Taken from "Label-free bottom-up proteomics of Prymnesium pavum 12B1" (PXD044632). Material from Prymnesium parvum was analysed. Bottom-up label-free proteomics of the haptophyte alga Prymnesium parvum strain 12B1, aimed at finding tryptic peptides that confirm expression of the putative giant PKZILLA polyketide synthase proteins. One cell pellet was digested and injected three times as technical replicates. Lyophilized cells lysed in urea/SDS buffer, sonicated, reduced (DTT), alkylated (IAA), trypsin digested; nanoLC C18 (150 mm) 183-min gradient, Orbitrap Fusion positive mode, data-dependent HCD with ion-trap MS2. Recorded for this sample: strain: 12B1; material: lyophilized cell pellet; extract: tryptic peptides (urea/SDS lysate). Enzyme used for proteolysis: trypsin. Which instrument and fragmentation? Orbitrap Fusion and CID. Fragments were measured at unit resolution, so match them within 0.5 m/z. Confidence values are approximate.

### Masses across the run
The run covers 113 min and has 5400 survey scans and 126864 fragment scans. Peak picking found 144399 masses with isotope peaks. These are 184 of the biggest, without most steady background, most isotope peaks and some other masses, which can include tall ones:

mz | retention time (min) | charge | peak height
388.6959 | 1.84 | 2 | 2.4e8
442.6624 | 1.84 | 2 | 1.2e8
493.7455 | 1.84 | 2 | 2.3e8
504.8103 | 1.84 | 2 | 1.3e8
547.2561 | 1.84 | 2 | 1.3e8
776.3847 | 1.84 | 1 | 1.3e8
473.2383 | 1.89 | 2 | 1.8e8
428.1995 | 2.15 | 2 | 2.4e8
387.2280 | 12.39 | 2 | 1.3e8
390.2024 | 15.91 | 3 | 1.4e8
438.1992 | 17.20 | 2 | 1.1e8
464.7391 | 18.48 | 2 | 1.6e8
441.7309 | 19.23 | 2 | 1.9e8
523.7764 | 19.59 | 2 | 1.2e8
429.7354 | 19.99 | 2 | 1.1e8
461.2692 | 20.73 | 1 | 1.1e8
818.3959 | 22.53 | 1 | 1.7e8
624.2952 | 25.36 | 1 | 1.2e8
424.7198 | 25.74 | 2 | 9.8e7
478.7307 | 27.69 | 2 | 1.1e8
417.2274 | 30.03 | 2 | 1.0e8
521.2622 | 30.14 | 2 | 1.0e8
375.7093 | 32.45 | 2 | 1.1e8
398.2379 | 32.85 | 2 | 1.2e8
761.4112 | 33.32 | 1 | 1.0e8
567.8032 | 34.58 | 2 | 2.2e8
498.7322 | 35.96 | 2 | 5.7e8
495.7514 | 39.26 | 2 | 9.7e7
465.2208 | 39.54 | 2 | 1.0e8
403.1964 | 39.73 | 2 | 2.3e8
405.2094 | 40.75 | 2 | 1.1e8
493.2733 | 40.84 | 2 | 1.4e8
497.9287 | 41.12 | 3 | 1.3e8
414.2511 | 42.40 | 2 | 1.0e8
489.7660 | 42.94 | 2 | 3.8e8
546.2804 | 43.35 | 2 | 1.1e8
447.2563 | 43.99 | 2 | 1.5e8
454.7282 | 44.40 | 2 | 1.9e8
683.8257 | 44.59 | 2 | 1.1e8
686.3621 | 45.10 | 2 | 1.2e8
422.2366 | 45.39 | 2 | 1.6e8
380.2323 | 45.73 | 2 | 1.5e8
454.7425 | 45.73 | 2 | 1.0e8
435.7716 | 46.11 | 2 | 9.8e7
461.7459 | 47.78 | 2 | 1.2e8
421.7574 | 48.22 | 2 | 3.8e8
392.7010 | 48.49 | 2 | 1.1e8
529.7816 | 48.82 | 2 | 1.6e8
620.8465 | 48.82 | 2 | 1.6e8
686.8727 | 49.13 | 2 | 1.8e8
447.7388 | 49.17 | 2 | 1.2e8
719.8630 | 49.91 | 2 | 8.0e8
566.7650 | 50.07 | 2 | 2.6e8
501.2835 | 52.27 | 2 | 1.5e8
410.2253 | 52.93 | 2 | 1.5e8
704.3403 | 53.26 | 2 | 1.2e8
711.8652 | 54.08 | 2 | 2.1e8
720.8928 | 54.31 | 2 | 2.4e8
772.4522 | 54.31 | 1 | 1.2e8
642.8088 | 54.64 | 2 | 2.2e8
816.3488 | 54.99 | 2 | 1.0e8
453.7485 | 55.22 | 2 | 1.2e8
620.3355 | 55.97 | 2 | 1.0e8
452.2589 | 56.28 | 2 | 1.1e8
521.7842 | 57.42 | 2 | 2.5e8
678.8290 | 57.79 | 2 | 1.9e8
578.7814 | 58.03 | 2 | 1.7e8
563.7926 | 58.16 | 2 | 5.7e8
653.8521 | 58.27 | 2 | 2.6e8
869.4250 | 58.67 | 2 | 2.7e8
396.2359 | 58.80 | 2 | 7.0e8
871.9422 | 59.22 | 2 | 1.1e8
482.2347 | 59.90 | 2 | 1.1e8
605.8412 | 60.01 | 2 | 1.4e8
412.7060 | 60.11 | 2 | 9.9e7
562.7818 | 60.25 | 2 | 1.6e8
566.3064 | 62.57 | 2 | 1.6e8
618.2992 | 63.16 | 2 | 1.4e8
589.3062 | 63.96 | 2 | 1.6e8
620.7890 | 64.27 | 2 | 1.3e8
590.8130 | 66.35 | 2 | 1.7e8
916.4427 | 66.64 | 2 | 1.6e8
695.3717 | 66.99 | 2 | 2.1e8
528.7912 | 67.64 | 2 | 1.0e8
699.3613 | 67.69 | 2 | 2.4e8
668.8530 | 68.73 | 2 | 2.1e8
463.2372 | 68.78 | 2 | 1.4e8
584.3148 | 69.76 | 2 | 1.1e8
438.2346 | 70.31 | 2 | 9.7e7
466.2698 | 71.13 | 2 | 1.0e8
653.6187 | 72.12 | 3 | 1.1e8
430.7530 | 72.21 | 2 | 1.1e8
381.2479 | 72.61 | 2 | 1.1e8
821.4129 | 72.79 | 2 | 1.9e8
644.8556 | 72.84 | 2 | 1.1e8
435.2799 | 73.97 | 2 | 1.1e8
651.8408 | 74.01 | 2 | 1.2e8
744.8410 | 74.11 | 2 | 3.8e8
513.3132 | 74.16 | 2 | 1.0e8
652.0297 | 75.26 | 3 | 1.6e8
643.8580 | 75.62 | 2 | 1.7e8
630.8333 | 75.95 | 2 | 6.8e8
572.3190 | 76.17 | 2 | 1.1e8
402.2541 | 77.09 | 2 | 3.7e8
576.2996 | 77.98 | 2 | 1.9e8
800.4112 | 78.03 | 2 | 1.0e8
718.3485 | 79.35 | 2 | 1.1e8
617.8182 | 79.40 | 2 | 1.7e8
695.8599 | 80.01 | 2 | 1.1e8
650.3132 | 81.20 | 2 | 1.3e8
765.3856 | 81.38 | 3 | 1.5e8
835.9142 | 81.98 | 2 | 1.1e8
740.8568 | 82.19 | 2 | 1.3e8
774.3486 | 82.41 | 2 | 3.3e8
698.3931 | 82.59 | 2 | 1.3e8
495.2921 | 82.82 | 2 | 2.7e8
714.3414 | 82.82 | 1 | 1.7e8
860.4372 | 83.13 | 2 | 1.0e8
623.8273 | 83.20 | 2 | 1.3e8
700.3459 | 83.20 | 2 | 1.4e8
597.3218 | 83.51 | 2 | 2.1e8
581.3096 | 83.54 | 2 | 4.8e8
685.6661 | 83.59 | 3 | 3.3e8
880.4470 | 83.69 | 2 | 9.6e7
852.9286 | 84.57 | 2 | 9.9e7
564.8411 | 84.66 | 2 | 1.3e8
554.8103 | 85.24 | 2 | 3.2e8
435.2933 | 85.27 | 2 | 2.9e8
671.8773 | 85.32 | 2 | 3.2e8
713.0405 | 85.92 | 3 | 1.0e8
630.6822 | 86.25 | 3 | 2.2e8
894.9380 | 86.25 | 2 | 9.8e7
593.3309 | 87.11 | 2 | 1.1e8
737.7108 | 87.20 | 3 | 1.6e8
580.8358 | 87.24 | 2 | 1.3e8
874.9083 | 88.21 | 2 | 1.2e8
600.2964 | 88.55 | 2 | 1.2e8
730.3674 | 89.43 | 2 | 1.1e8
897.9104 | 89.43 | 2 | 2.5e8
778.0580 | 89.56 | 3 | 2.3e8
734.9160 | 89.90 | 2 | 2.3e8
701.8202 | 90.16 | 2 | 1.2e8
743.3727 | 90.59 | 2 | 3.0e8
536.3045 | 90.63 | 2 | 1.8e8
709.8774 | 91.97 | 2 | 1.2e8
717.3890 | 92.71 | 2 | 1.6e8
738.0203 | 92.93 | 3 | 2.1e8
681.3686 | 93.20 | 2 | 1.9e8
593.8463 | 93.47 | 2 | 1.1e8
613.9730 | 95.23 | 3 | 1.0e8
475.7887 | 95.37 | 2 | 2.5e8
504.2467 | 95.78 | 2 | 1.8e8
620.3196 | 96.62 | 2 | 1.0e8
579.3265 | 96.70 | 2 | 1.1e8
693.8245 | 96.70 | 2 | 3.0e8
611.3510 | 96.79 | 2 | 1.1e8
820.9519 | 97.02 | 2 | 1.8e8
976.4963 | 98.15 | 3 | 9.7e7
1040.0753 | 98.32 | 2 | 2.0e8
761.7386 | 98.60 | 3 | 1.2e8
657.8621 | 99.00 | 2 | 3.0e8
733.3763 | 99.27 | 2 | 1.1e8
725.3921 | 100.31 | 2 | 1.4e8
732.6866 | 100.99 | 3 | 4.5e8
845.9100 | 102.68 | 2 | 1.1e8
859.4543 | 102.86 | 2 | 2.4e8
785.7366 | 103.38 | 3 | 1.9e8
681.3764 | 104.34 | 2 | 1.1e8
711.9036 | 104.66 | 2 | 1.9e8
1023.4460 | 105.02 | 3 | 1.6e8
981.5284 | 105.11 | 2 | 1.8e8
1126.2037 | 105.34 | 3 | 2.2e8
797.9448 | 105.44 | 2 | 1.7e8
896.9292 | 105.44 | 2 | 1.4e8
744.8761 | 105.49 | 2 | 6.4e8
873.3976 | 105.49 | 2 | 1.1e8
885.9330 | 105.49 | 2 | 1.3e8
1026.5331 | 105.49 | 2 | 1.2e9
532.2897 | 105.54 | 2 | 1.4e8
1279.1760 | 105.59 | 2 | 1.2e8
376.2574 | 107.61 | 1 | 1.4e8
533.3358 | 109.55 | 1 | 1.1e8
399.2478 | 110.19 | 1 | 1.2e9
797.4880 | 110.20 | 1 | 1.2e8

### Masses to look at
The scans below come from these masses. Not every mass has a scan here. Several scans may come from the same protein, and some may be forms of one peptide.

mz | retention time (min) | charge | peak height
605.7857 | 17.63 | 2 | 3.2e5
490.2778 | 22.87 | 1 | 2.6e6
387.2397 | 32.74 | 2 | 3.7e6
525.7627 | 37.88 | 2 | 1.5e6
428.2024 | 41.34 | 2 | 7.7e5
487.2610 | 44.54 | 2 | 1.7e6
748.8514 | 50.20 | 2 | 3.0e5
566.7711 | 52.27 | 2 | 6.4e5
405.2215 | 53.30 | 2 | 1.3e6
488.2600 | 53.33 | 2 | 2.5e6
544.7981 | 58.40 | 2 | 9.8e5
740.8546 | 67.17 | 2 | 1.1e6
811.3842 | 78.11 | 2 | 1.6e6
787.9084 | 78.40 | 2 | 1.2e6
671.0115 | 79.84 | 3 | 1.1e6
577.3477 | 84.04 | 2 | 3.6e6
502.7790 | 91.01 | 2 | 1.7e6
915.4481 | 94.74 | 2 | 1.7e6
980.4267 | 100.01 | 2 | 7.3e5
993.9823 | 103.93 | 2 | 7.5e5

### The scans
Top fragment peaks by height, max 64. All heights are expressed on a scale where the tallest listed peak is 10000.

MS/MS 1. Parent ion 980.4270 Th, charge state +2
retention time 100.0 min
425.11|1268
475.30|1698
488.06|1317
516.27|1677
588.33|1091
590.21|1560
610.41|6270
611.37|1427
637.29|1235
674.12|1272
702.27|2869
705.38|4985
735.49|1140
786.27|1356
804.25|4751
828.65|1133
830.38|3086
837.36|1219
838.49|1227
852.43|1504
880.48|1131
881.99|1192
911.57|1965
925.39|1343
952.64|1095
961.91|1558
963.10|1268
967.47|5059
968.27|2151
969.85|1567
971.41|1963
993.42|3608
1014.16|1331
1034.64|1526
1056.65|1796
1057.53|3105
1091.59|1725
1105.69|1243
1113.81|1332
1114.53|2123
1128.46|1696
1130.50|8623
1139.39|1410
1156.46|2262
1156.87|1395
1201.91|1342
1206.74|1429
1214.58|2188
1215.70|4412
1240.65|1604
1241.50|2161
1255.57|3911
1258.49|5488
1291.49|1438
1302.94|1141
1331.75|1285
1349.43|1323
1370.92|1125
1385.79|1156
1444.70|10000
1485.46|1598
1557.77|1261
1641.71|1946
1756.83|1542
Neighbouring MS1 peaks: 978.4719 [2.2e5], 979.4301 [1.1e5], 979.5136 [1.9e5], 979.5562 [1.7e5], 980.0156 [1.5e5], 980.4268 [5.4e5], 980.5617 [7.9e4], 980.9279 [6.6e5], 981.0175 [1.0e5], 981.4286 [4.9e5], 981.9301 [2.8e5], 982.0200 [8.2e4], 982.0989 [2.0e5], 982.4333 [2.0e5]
Assignments:
  475.30 y5
  590.21 y6
  705.38 y7
  804.25 y8
  967.47 y9
  1130.50 y10
  1258.49 y11
  1444.70 y12
  1557.77 y13
  516.27 b6
  702.27 b7
  830.38 b8
  993.42 b9
  1156.46 b10
  1255.57 b11
  1641.71 b15
  1241.50 y11-NH3
  1139.39 b10-NH3
  1128.46 a10
  1756.83 b16 or y15-H2O
  971.41 precursor-H2O++
  968.27 y9 13C
Proposed peptide: AGGGC[Carbamidomethyl]LWQYYVDDGVDGK [firm]

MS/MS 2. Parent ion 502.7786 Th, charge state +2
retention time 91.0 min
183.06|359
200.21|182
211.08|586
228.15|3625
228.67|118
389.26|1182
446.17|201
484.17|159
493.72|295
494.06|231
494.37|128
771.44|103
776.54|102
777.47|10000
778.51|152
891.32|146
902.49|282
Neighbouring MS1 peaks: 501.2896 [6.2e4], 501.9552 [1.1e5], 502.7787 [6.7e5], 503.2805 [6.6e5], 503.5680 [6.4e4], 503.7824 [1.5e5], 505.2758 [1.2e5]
Assignments:
  777.47 y6
  389.26 y6++
  446.17 y7++
  228.15 b2
  771.44 b6
  211.08 b2-NH3
  200.21 a2
  493.72 precursor-H2O++
  778.51 y6 13C
Proposed peptide: INPWFLSK [firm]

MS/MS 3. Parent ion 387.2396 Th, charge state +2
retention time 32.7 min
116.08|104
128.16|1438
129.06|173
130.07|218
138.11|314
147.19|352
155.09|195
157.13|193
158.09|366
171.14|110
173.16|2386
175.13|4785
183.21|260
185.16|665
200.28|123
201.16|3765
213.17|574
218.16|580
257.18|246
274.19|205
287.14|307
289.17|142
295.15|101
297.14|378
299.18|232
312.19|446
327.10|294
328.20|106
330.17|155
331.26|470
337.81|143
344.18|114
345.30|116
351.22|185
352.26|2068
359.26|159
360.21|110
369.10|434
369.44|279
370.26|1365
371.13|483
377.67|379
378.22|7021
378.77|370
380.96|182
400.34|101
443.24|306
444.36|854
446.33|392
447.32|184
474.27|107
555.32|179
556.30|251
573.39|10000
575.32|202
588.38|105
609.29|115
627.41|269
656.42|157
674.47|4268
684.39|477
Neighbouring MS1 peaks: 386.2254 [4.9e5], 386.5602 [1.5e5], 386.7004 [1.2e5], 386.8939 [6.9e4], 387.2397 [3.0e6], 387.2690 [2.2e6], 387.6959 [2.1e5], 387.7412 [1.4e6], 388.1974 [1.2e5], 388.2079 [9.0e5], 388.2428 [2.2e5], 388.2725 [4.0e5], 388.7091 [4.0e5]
Assignments:
  147.19 y1
  218.16 y2
  331.26 y3
  444.36 y4
  573.39 y5
  674.47 y6
  201.16 b2
  443.24 b4
  627.41 b6
  130.07 y1-NH3
  183.21 b2-H2O
  312.19 b3-H2O
  173.16 a2
  378.22 precursor-H2O++
Proposed peptide: VTELIAK [tentative] / VTEIIAK [tentative]

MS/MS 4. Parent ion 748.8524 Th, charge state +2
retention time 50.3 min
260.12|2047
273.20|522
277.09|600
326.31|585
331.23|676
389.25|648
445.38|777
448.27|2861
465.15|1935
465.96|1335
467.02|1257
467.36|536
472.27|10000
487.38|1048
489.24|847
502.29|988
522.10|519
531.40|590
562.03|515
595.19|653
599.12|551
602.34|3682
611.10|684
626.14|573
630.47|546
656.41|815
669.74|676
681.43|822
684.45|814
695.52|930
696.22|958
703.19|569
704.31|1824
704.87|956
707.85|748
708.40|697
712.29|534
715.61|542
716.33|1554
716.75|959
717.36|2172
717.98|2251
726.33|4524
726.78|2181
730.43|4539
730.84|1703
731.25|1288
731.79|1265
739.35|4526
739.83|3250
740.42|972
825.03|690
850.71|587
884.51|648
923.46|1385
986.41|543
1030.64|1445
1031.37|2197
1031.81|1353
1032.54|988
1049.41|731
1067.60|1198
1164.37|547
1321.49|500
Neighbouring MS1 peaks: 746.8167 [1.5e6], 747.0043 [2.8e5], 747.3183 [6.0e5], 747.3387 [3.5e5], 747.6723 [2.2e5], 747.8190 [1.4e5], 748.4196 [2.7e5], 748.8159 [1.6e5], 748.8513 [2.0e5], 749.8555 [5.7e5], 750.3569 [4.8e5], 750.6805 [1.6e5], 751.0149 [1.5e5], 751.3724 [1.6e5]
Assignments:
  448.27 y4
  595.19 y5
  708.40 y6
  923.46 y8
  669.74 y12++
  260.12 b3
  389.25 b4
  1049.41 b10
  277.09 y2-NH3
  1321.49 y12-NH3
  884.51 b9-H2O
  1031.37 b10-H2O
  739.83 precursor-H2O++
Proposed peptide: TGTEGQSQLFGPM[Oxidation]K [firm]

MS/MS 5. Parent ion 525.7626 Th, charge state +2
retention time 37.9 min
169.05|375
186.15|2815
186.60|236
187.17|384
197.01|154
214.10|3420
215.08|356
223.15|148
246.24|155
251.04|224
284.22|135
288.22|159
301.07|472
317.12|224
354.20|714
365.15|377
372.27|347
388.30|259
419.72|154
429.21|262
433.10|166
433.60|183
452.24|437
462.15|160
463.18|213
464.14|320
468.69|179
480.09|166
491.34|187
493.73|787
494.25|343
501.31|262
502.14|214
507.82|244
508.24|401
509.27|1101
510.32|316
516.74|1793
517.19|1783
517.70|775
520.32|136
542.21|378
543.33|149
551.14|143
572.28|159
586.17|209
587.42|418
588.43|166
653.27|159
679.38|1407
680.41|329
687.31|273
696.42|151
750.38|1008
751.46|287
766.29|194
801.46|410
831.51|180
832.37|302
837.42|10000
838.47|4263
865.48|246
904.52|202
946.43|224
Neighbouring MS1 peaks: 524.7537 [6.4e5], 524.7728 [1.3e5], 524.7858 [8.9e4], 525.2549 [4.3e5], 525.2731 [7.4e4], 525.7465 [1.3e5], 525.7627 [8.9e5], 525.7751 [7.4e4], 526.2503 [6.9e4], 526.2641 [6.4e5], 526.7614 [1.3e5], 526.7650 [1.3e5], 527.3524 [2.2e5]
Assignments:
  365.15 y3
  452.24 y4
  509.27 y5
  679.38 y7
  750.38 y8
  837.42 y9
  214.10 b2
  301.07 b3
  372.27 b4
  429.21 b5
  542.21 b6
  904.52 b10
  354.20 b4-H2O
  186.15 a2
  516.74 precursor-H2O++
  510.32 y5 13C
  543.33 b6 13C
  680.41 y7 13C
  751.46 y8 13C
  838.47 y9 13C
Proposed peptide: NVSAGLGSSMK [firm]

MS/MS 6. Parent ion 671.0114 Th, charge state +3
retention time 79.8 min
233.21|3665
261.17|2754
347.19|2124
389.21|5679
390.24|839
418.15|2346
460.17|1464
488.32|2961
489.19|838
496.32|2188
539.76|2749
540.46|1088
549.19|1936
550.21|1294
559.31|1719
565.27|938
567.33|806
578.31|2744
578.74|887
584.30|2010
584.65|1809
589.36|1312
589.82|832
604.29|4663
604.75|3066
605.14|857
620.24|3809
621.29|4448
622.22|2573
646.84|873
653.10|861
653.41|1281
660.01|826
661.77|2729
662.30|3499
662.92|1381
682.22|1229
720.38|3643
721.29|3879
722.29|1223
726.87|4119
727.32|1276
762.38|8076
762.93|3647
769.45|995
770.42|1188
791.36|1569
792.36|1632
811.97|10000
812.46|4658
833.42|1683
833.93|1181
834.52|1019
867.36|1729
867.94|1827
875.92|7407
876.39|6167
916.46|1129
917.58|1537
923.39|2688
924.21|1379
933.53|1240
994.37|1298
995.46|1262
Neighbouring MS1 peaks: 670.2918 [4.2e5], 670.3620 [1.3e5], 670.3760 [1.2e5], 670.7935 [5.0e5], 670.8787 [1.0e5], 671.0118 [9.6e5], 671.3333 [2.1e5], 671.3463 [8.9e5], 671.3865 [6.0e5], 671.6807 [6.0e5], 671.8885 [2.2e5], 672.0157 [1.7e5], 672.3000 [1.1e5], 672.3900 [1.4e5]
Assignments:
  347.19 y3
  496.32 y9++
  539.76 y10++
  589.36 y11++
  646.84 y12++
  726.87 y13++
  762.38 y14++
  811.97 y15++
  875.92 y16++
  261.17 b2
  389.21 b3
  488.32 b4
  933.53 b8
  916.46 b8-NH3
  233.21 a2
  559.31 b5 or b10++
  390.24 b3 13C
  489.19 b4 13C
Proposed peptide: FLQVAC[Carbamidomethyl]DVSPDHPVVISK [firm]

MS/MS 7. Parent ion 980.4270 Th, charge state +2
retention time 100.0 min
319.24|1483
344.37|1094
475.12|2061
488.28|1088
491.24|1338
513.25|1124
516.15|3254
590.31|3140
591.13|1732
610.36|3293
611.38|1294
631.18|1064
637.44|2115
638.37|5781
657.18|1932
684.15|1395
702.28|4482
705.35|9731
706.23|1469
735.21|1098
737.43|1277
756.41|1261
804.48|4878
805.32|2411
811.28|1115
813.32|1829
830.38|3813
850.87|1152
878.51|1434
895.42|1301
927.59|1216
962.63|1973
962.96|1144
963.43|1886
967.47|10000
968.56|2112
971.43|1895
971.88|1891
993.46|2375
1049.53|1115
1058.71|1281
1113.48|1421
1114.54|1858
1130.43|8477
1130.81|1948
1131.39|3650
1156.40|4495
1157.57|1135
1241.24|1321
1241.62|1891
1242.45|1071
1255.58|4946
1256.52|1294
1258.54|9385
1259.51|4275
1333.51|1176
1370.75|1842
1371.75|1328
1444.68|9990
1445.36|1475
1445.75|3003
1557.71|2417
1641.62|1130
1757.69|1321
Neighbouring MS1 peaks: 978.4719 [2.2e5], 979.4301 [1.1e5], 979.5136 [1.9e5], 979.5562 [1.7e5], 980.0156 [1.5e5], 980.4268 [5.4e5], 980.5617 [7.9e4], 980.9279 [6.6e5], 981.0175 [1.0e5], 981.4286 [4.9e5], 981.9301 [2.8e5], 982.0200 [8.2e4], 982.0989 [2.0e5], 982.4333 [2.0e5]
Same precursor as scan 1 and at about the same time. Shared peaks include scan 1's y6, y7, y8, y9, y10, y11, y12 and y13.
Assignments:
  319.24 y3
  590.31 y6
  705.35 y7
  804.48 y8
  967.47 y9
  1130.43 y10
  1258.54 y11
  1444.68 y12
  1557.71 y13
  516.15 b6
  702.28 b7
  830.38 b8
  993.46 b9
  1156.40 b10
  1255.58 b11
  1641.62 b15
  1113.48 y10-NH3
  1241.62 y11-NH3
  1757.69 y15-NH3
  813.32 b8-NH3
  488.28 a6
  971.43 precursor-H2O++
  706.23 y7 13C
  805.32 y8 13C
  968.56 y9 13C
  1157.57 b10 13C
  1242.45 y11-NH3 13C
  1256.52 b11 13C
  1259.51 y11 13C
Proposed peptide: AGGGC[Carbamidomethyl]LWQYYVDDGVDGK [firm]

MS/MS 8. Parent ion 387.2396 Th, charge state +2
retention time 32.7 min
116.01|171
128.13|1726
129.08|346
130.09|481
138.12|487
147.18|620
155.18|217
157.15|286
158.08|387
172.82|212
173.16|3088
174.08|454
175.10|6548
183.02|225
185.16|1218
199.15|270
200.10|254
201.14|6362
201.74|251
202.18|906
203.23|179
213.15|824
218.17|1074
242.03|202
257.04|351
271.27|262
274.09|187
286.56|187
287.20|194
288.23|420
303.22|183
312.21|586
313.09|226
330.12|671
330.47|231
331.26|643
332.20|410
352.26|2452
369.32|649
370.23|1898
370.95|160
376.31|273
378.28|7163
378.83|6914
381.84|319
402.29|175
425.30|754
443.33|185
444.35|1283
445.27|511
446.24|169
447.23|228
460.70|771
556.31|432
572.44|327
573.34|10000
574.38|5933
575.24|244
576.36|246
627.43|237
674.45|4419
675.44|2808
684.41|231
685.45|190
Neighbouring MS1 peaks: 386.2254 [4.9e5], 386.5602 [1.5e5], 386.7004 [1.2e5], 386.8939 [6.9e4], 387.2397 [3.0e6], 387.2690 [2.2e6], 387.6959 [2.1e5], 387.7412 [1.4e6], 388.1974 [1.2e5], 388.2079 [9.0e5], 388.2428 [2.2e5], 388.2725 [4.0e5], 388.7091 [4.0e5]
Assignments:
  147.18 y1
  218.17 y2
  331.26 y3
  444.35 y4
  573.34 y5
  674.45 y6
  201.14 b2
  330.12 b3
  627.43 b6
  130.09 y1-NH3
  312.21 b3-H2O
  425.30 b4-H2O
  173.16 a2
  378.28 precursor-H2O++
  445.27 y4 13C
Proposed peptide: VTELIAK [tentative] / VTEIIAK [tentative]

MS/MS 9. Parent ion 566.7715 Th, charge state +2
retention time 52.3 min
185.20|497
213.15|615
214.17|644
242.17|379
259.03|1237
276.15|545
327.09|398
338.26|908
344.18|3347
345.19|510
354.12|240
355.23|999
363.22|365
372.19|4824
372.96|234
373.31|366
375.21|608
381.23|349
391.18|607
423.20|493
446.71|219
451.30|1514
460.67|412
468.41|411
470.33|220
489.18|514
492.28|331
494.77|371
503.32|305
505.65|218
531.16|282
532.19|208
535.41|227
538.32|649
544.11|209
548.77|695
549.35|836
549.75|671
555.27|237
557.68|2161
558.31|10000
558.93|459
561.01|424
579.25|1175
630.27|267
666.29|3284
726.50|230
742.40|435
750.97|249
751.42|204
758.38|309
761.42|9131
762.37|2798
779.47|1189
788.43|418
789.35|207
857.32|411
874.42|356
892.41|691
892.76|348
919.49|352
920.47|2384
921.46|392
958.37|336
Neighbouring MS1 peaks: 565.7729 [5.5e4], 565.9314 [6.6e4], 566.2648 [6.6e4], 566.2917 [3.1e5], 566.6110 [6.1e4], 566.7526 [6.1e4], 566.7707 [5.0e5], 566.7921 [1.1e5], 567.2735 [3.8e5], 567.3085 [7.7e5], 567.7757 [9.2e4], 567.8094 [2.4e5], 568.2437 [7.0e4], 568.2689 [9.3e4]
Assignments:
  276.15 y2
  391.18 y3
  761.42 y6
  874.42 y7
  494.77 y8++
  259.03 b3
  372.19 b4
  742.40 b7
  958.37 b9
  354.12 b4-H2O
  355.23 b4-NH3
  451.30 b5-H2O
  344.18 a4
  557.68 precursor-H2O++
  762.37 y6 13C
Proposed peptide: GSNLPC[Carbamidomethyl]IDTR [firm]

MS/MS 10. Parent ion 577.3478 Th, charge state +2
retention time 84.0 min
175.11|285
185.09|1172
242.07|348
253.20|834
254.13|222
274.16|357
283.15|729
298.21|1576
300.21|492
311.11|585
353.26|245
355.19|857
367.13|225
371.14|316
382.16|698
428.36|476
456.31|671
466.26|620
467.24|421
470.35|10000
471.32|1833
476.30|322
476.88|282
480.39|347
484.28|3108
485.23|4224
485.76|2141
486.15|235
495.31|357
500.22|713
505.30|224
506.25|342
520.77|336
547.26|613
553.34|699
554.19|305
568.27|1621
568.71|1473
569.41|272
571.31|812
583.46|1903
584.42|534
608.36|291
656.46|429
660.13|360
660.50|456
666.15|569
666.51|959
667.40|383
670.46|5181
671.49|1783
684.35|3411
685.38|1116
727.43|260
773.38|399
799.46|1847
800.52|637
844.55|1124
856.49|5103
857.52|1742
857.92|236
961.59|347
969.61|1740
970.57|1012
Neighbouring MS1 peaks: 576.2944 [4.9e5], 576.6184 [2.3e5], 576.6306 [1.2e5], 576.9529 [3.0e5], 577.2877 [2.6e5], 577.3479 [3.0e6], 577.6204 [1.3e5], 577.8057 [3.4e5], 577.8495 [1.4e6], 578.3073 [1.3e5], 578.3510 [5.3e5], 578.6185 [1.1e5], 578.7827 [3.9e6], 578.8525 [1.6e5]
Assignments:
  175.11 y1
  274.16 y2
  470.35 y4
  583.46 y5
  670.46 y6
  799.46 y7
  856.49 y8
  969.61 y9
  485.23 y9++
  520.77 y10++
  185.09 b2
  298.21 b3
  355.19 b4
  484.28 b5
  571.31 b6
  684.35 b7
  466.26 b5-H2O
  553.34 b6-H2O
  666.51 b7-H2O
  961.59 b10-H2O
  456.31 a5
  568.27 precursor-H2O++
  471.32 y4 13C
  554.19 b6-H2O 13C
  584.42 y5 13C
  667.40 b7-H2O 13C
  671.49 y6 13C
  685.38 b7 13C
  800.52 y7 13C
  857.52 y8 13C
  970.57 y9 13C
Proposed peptide: LALGESLPVVR [firm]

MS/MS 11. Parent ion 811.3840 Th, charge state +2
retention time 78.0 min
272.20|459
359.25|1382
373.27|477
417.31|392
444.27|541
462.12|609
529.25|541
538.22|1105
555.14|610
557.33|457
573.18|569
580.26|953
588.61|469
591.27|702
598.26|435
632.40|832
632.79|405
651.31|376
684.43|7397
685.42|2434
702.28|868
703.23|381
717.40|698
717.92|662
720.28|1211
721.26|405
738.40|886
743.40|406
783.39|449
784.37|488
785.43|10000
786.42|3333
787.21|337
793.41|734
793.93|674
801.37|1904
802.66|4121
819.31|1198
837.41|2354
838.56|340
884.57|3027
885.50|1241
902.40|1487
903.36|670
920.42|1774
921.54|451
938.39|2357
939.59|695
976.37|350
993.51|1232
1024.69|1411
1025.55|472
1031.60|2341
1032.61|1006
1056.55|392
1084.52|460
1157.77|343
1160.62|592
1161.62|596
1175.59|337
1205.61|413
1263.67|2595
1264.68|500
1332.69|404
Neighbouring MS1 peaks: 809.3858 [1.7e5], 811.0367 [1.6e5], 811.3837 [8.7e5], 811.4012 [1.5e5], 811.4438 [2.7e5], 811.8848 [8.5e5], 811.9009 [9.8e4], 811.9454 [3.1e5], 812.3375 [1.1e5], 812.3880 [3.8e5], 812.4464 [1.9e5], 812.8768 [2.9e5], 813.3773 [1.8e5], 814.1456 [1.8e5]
Assignments:
  359.25 y3
  684.43 y6
  785.43 y7
  884.57 y8
  1031.60 y9
  1160.62 y10
  717.40 y13++
  462.12 b5
  591.27 b6
  738.40 b7
  837.41 b8
  938.39 b9
  1263.67 b12
  444.27 b5-H2O
  573.18 b6-H2O
  720.28 b7-H2O
  819.31 b8-H2O
  920.42 b9-H2O
  802.66 precursor-H2O++
  685.42 y6 13C
  721.26 b7-H2O 13C
  786.42 y7 13C
  838.56 b8 13C
  885.50 y8 13C
  921.54 b9-H2O 13C
  1032.61 y9 13C
  1264.68 b12 13C
Proposed peptide: STTGDEFVTPLDSPR [firm]

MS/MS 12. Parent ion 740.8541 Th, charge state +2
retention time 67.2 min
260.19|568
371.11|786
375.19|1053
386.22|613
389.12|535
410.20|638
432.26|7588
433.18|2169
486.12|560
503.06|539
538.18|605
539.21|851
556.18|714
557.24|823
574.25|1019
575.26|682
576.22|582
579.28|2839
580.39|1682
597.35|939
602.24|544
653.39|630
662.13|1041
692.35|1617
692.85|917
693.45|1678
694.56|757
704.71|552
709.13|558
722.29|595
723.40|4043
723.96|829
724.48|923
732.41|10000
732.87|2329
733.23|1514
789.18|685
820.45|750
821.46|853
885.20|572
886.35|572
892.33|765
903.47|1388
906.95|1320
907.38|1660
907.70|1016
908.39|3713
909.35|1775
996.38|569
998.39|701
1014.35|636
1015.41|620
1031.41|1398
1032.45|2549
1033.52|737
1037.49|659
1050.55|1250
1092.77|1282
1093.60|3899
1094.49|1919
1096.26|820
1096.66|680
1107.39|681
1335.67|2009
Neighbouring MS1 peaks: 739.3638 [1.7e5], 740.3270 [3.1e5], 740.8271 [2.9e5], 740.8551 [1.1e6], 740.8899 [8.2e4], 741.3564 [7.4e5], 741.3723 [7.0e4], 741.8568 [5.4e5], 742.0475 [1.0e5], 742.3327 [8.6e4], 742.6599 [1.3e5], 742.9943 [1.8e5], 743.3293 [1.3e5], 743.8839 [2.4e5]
Relative to scan 4, this peptide measures about 16.00 Da lighter. The peaks in common include that scan's b4. Moved by the same mass, divided by the ion's charge: that scan's y4 to 432.26, y5 to 579.28, y6 to 692.35, y8 to 907.38, y12++ to 662.13.
Assignments:
  375.19 y3
  432.26 y4
  579.28 y5
  692.35 y6
  820.45 y7
  907.38 y8
  662.13 y12++
  389.12 b4
  574.25 b6
  789.18 b8
  371.11 b4-H2O
  556.18 b6-H2O
  557.24 b6-NH3
  1031.41 b10-H2O
  1032.45 b10-NH3
  433.18 y4 13C
  1033.52 b10-NH3 13C
Proposed peptide: TGTEGQSQLFGPMK [firm]

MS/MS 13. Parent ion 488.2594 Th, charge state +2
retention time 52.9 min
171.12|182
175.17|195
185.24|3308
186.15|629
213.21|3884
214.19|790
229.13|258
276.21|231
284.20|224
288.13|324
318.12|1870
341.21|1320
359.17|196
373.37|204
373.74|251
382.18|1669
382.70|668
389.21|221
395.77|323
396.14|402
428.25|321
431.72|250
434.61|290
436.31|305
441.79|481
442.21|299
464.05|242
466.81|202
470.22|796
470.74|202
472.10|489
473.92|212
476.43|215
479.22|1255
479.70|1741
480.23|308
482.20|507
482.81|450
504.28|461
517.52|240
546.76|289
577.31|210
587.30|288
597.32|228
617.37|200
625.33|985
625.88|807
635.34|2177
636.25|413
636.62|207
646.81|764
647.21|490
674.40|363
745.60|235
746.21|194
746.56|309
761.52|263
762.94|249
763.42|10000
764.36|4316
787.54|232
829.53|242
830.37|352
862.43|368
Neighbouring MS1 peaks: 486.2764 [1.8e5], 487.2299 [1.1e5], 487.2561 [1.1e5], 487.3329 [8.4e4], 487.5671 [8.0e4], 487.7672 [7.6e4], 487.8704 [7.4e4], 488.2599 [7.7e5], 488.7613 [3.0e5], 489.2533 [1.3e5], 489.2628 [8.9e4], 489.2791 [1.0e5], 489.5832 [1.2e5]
Assignments:
  276.21 y2
  389.21 y3
  504.28 y4
  635.34 y5
  318.12 y5++
  763.42 y6
  382.18 y6++
  862.43 y7
  213.21 b2
  341.21 b3
  587.30 b5
  829.53 b7
  617.37 y5-H2O
  185.24 a2
  479.22 precursor-H2O++
  636.25 y5 13C
  764.36 y6 13C
Proposed peptide: LVQMDIEK [firm]

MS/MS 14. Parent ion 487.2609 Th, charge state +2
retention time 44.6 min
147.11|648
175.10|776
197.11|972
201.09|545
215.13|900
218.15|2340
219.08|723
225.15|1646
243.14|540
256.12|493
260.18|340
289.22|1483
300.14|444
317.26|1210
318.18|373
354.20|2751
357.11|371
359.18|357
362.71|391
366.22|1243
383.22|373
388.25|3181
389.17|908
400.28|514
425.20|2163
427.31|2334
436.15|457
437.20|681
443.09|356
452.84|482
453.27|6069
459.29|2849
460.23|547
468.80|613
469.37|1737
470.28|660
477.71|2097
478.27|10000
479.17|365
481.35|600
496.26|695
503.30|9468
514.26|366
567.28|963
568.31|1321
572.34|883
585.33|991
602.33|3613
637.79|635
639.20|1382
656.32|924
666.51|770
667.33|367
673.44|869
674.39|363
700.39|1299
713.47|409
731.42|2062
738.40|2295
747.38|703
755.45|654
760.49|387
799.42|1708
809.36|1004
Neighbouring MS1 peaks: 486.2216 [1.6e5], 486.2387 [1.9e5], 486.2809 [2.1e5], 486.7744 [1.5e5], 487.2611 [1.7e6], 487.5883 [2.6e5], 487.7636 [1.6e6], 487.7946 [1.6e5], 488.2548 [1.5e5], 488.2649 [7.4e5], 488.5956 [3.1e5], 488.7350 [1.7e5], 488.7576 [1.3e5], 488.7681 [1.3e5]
Assignments:
  147.11 y1
  218.15 y2
  317.26 y3
  388.25 y4
  503.30 y5
  602.33 y6
  731.42 y7
  366.22 y7++
  243.14 b2
  201.09 y2-NH3
  300.14 y3-NH3
  585.33 y6-NH3
  713.47 y7-H2O
  225.15 b2-H2O
  354.20 b3-H2O
  453.27 b4-H2O
  568.31 b5-H2O
  738.40 b7-H2O
  809.36 b8-H2O
  215.13 a2
  799.42 a8
  478.27 precursor-H2O++
  389.17 y4 13C
Proposed peptide: EIEVDAVAK [firm]

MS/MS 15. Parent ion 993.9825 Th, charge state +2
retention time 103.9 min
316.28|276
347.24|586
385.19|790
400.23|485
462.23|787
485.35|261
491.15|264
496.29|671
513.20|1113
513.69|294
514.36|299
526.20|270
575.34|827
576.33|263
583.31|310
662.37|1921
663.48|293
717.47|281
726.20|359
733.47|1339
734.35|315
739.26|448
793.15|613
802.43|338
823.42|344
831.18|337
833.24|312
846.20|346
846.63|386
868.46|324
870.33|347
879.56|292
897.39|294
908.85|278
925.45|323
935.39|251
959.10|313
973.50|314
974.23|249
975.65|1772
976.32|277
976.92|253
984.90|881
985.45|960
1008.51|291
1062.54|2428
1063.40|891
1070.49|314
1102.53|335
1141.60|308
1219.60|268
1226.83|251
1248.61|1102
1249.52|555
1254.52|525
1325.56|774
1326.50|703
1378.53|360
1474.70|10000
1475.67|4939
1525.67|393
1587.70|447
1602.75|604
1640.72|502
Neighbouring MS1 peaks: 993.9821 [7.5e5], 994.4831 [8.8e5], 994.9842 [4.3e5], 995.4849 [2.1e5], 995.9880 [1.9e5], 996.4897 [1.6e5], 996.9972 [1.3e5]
Assignments:
  347.24 y3
  462.23 y4
  575.34 y5
  662.37 y6
  733.47 y7
  975.65 y9
  1062.54 y10
  1248.61 y11
  1474.70 y13
  1602.75 y14
  385.19 b4
  513.20 b5
  739.26 b7
  925.45 b8
  1141.60 b10
  1254.52 b11
  1325.56 b12
  1525.67 b14
  1640.72 b15
  496.29 b5-NH3
  485.35 a5
  897.39 a8
  984.90 precursor-H2O++
  576.33 y5 13C
  663.48 y6 13C
  734.35 y7 13C
  1063.40 y10 13C
  1249.52 y11 13C
  1326.50 b12 13C
  1475.67 y13 13C
Proposed peptide: IGVDQPEWSELASIDEAK [firm]

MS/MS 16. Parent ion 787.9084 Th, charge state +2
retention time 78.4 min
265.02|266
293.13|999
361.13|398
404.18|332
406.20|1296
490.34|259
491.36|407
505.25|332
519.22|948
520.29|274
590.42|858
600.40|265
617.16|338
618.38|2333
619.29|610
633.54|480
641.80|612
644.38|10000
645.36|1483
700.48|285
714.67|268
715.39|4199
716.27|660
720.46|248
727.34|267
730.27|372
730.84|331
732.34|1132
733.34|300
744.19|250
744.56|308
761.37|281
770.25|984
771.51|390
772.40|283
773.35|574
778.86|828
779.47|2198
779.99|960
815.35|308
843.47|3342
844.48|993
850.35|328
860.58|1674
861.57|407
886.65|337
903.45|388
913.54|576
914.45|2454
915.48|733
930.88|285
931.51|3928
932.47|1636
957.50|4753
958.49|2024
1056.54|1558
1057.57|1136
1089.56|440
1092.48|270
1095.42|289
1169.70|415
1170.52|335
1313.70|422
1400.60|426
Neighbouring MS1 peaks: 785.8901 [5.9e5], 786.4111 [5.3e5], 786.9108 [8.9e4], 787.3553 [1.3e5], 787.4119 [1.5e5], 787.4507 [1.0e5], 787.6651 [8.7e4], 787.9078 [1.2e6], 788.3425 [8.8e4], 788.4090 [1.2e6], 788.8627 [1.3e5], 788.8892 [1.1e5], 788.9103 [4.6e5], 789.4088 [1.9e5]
Assignments:
  361.13 y3
  490.34 y4
  644.38 y6
  715.39 y7
  843.47 y9
  957.50 y10
  1056.54 y11
  1169.70 y12
  293.13 b2
  406.20 b3
  519.22 b4
  618.38 b5
  732.34 b6
  860.58 b8
  931.51 b9
  1313.70 b13
  1400.60 b14
  600.40 b5-H2O
  771.51 b7-H2O
  913.54 b9-H2O
  914.45 b9-NH3
  491.36 a4
  590.42 a5
  778.86 precursor-H2O++
  520.29 b4 13C
  619.29 b5 13C
  645.36 y6 13C
  716.27 y7 13C
  733.34 b6 13C
  844.48 y9 13C
  861.57 b8 13C
  915.48 b9-NH3 13C
  932.47 b9 13C
  958.49 y10 13C
  1057.57 y11 13C
  1170.52 y12 13C
Proposed peptide: YELLVNGAAPGEVSR [firm]

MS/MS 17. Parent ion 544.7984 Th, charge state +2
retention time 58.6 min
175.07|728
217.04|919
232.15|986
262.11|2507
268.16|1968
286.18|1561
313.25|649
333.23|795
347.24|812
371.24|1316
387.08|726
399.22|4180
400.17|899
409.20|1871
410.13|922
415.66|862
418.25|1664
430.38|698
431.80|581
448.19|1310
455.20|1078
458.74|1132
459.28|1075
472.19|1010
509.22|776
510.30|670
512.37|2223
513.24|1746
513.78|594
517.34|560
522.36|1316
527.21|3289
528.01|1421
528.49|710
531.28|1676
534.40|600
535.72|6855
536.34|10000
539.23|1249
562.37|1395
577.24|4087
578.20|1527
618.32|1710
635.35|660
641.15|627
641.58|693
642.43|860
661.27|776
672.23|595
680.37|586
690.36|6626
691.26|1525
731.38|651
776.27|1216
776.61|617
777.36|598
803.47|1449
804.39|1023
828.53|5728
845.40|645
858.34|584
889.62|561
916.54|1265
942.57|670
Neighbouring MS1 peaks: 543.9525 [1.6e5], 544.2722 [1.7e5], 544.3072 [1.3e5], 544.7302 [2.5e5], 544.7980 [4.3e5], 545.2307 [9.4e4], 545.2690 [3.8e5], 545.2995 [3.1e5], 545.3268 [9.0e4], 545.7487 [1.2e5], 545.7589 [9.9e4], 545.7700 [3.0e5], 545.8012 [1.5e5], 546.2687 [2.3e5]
Assignments:
  175.07 y1
  333.23 y3
  448.19 y4
  577.24 y5
  690.36 y6
  803.47 y7
  916.54 y8
  458.74 y8++
  509.22 y9++
  286.18 b3
  399.22 b4
  512.37 b5
  268.16 b3-H2O
  371.24 a4
  535.72 precursor-H2O++
  400.17 b4 13C
  578.20 y5 13C
  691.26 y6 13C
Proposed peptide: ATLILEDGTR [firm]

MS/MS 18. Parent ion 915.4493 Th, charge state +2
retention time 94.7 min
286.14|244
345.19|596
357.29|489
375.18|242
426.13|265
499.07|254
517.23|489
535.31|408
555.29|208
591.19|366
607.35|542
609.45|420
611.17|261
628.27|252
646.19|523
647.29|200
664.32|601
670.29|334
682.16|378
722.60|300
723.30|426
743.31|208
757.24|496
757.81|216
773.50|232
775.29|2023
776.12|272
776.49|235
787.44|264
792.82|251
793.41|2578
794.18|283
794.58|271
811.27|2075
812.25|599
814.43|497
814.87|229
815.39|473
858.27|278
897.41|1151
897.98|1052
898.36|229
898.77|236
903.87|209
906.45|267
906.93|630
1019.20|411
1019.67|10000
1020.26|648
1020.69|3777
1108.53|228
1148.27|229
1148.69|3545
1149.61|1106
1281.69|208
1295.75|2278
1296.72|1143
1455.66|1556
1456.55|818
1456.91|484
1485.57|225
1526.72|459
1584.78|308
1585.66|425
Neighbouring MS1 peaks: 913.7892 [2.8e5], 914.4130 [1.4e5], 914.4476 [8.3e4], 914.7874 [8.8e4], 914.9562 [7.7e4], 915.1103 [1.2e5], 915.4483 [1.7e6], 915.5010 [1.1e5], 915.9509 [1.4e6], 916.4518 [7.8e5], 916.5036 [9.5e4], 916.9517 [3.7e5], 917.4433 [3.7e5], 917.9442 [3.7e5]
Assignments:
  345.19 y3
  607.35 y5
  1019.67 y9
  1148.69 y10
  1295.75 y11
  1455.66 y12
  1526.72 y13
  814.43 y14++
  375.18 b4
  535.31 b5
  682.16 b6
  811.27 b7
  1108.53 b10
  1485.57 b13
  1584.78 b14
  286.14 b3-H2O
  357.29 b4-H2O
  517.23 b5-H2O
  664.32 b6-H2O
  793.41 b7-H2O
  906.45 precursor-H2O++
  812.25 b7 13C
  1149.61 y10 13C
  1296.72 y11 13C
  1456.55 y12 13C
Proposed peptide: TTTAC[Carbamidomethyl]FEPSLDYVVVK [firm]

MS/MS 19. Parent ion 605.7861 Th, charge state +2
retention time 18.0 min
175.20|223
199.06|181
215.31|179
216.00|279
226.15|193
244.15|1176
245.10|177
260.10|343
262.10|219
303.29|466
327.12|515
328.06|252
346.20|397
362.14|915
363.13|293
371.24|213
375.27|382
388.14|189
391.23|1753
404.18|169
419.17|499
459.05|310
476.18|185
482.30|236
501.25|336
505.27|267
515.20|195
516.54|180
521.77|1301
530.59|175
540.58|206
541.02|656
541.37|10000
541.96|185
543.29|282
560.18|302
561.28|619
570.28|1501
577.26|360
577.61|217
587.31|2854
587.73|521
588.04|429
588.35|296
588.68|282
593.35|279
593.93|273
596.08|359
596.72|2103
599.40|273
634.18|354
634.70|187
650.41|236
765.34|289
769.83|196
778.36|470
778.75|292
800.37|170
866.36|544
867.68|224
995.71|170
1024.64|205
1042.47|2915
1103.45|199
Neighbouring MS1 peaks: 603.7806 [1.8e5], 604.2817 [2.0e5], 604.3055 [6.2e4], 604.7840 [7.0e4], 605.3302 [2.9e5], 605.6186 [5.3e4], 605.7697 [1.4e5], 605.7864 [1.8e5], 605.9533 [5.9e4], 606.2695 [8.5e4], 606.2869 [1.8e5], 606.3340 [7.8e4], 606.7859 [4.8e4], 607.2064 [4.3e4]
Assignments:
  262.10 y2
  404.18 y4
  501.25 y5
  1042.47 y10
  521.77 y10++
  570.28 y11++
  482.30 b5
  244.15 y2-H2O
  596.72 precursor-H2O++
Proposed peptide: APPTDNNPAADK [firm]

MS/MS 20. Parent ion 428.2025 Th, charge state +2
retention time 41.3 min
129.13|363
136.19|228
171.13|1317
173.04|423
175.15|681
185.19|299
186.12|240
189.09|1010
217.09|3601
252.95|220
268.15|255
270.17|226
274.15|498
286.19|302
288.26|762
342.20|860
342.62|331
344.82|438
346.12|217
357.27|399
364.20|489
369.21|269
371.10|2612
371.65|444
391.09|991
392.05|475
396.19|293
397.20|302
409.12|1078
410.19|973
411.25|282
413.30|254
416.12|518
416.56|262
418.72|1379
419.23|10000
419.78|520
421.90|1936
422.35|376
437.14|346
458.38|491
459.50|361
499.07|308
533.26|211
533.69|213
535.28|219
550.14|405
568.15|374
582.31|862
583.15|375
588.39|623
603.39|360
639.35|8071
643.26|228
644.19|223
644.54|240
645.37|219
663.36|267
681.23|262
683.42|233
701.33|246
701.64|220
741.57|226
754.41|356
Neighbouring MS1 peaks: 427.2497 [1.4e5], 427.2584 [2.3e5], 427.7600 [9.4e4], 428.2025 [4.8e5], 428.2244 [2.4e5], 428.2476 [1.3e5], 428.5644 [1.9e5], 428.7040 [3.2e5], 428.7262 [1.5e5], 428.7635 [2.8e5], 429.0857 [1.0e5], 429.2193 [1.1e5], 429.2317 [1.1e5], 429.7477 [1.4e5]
Assignments:
  175.15 y1
  288.26 y2
  582.31 y4
  639.35 y5
  754.41 y6
  217.09 b2
  274.15 b3
  437.14 b4
  568.15 b5
  681.23 b6
  270.17 y2-H2O
  550.14 b5-H2O
  663.36 b6-H2O
  189.09 a2
  409.12 a4
  136.19 immonium Y
  583.15 y4 13C
Proposed peptide: TDGYMIR [firm]

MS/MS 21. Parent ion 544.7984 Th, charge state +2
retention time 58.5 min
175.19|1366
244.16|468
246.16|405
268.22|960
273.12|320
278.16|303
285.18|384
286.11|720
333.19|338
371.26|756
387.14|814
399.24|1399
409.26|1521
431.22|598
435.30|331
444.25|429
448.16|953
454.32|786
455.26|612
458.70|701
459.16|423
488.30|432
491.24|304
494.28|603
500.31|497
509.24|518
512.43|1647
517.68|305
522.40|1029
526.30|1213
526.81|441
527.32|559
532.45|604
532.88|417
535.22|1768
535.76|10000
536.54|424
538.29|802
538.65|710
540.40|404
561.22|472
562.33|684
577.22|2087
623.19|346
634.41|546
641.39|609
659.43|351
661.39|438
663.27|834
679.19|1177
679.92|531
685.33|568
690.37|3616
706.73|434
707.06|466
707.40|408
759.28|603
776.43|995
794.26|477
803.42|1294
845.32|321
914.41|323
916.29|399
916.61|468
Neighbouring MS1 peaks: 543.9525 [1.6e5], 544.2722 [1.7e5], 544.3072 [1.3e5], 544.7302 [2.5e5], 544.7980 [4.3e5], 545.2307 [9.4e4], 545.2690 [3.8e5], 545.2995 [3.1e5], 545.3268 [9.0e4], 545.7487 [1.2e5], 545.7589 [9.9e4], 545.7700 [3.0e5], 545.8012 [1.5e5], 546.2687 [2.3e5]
Same precursor as scan 17 and at about the same time. Shared peaks include scan 17's b4, b5, y1, y3, y4, y5, y6 and y7.
Assignments:
  175.19 y1
  333.19 y3
  448.16 y4
  577.22 y5
  690.37 y6
  803.42 y7
  286.11 b3
  399.24 b4
  512.43 b5
  641.39 b6
  914.41 b9
  431.22 y4-NH3
  268.22 b3-H2O
  494.28 b5-H2O
  371.26 a4
  535.76 precursor-H2O++
Proposed peptide: ATLILEDGTR [firm]

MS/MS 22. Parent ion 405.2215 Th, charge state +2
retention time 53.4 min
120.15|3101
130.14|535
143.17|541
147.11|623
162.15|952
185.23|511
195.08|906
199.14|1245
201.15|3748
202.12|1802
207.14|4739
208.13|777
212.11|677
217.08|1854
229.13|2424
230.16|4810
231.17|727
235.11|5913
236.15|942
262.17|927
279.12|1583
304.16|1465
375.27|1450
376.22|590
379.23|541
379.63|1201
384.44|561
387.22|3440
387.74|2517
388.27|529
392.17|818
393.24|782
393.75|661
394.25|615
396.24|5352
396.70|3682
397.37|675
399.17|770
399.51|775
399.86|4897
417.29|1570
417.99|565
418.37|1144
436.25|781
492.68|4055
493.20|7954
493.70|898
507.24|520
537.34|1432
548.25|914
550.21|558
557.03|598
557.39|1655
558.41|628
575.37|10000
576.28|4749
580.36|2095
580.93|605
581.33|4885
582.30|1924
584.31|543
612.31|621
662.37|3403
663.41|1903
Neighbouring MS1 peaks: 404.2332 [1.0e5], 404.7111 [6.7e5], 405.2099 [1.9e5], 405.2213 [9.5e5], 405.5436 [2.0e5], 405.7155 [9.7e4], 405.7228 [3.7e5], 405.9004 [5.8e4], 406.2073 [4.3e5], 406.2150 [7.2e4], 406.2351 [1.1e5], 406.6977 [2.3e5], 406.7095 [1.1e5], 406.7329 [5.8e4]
Assignments:
  147.11 y1
  262.17 y2
  375.27 y3
  575.37 y5
  662.37 y6
  235.11 b2
  548.25 b5
  130.14 y1-NH3
  557.39 y5-H2O
  217.08 b2-H2O
  304.16 b3-H2O
  417.29 b4-H2O
  207.14 a2
  396.24 precursor-H2O++
  576.28 y5 13C
Proposed peptide: FSSILDK [firm]

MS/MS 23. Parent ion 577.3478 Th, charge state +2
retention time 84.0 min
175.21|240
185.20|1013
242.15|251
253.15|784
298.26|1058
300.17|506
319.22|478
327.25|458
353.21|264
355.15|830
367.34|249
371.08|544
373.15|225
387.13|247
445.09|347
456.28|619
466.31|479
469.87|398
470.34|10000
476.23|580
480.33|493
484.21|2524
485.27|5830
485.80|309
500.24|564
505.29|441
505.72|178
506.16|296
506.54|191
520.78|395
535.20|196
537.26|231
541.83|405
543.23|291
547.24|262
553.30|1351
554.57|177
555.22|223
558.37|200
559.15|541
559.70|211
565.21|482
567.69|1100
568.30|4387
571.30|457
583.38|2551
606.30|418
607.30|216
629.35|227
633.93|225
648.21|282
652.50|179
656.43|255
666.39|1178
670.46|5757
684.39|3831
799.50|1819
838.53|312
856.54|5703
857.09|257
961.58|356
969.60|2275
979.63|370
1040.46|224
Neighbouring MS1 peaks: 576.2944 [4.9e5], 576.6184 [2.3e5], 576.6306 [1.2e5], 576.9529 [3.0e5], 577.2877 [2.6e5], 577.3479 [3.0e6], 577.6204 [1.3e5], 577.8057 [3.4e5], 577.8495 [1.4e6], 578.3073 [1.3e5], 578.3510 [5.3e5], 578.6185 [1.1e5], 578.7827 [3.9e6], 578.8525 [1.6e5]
The same precursor as scan 10 and at about the same time. Shared peaks include that scan's y1, y4, y5, y6, y7, y8, y9 and y9++.
Assignments:
  175.21 y1
  373.15 y3
  470.34 y4
  583.38 y5
  670.46 y6
  799.50 y7
  856.54 y8
  969.60 y9
  485.27 y9++
  185.20 b2
  298.26 b3
  355.15 b4
  484.21 b5
  571.30 b6
  684.39 b7
  979.63 b10
  652.50 y6-H2O
  838.53 y8-H2O
  466.31 b5-H2O
  553.30 b6-H2O
  666.39 b7-H2O
  961.58 b10-H2O
  327.25 a4
  456.28 a5
  656.43 a7
  568.30 precursor-H2O++
Proposed peptide: LALGESLPVVR [firm]

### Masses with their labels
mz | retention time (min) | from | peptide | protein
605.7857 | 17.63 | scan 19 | APPTDNNPAADK | NAD(+) ADP-ribosyltransferase (A0AB34J1Z4)
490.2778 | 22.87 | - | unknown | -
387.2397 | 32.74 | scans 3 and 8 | VTELIAK (I or L uncertain) | Carbamoyl-phosphate synthase (glutamine-hydrolyzing) (A0AB34JXG6)
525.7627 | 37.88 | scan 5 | NVSAGLGSSMK | Carbamoyl-phosphate synthase (glutamine-hydrolyzing) (A0AB34JXG6)
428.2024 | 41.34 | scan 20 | TDGYMIR | Carbamoyl-phosphate synthase (glutamine-hydrolyzing) (A0AB34JXG6)
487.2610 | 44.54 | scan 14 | EIEVDAVAK | Carbamoyl-phosphate synthase (glutamine-hydrolyzing) (A0AB34JXG6)
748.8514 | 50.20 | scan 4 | TGTEGQSQLFGPM[Oxidation]K | NAD(+) ADP-ribosyltransferase (A0AB34J1Z4)
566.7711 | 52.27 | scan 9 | GSNLPC[Carbamidomethyl]IDTR | Carbamoyl-phosphate synthase (glutamine-hydrolyzing) (A0AB34JXG6)
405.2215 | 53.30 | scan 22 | FSSILDK | Carbamoyl-phosphate synthase (glutamine-hydrolyzing) (A0AB34JXG6)
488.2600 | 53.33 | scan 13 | LVQMDIEK | NAD(+) ADP-ribosyltransferase (A0AB34J1Z4)
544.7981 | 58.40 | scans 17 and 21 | ATLILEDGTR | Carbamoyl-phosphate synthase (glutamine-hydrolyzing) (A0AB34JXG6)
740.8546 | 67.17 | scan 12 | TGTEGQSQLFGPMK | NAD(+) ADP-ribosyltransferase (A0AB34J1Z4)
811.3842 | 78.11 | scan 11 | STTGDEFVTPLDSPR | Carbamoyl-phosphate synthase (glutamine-hydrolyzing) (A0AB34JXG6)
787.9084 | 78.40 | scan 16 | YELLVNGAAPGEVSR | NAD(+) ADP-ribosyltransferase (A0AB34J1Z4)
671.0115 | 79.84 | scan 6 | FLQVAC[Carbamidomethyl]DVSPDHPVVISK | Carbamoyl-phosphate synthase (glutamine-hydrolyzing) (A0AB34JXG6)
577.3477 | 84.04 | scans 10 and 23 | LALGESLPVVR | Carbamoyl-phosphate synthase (glutamine-hydrolyzing) (A0AB34JXG6)
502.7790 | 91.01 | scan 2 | INPWFLSK | Carbamoyl-phosphate synthase (glutamine-hydrolyzing) (A0AB34JXG6)
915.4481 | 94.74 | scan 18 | TTTAC[Carbamidomethyl]FEPSLDYVVVK | Carbamoyl-phosphate synthase (glutamine-hydrolyzing) (A0AB34JXG6)
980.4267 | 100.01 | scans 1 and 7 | AGGGC[Carbamidomethyl]LWQYYVDDGVDGK | NAD(+) ADP-ribosyltransferase (A0AB34J1Z4)
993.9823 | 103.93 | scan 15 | IGVDQPEWSELASIDEAK | Carbamoyl-phosphate synthase (glutamine-hydrolyzing) (A0AB34JXG6)

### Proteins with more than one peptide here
- Scans 1, 4, 7, 12, 13, 16 and 19: 5 peptides of NAD(+) ADP-ribosyltransferase (AB1Y20_005782, A0AB34J1Z4). These scans cover residues 115-126, 142-149, 175-188 and 218-250 of its 316 residues.
- Scans 2, 3, 5, 6, 8, 9, 10, 11, 14, 15, 17, 18, 20, 21, 22 and 23: 13 peptides of Carbamoyl-phosphate synthase (glutamine-hydrolyzing) (AB1Y20_015083, A0AB34JXG6). These scans cover residues 63-87, 358-367, 525-531, 774-784, 790-805, 816-826, 905-912, 1135-1159, 1194-1211, 1218-1226 and 1484-1490 of its 1531 residues.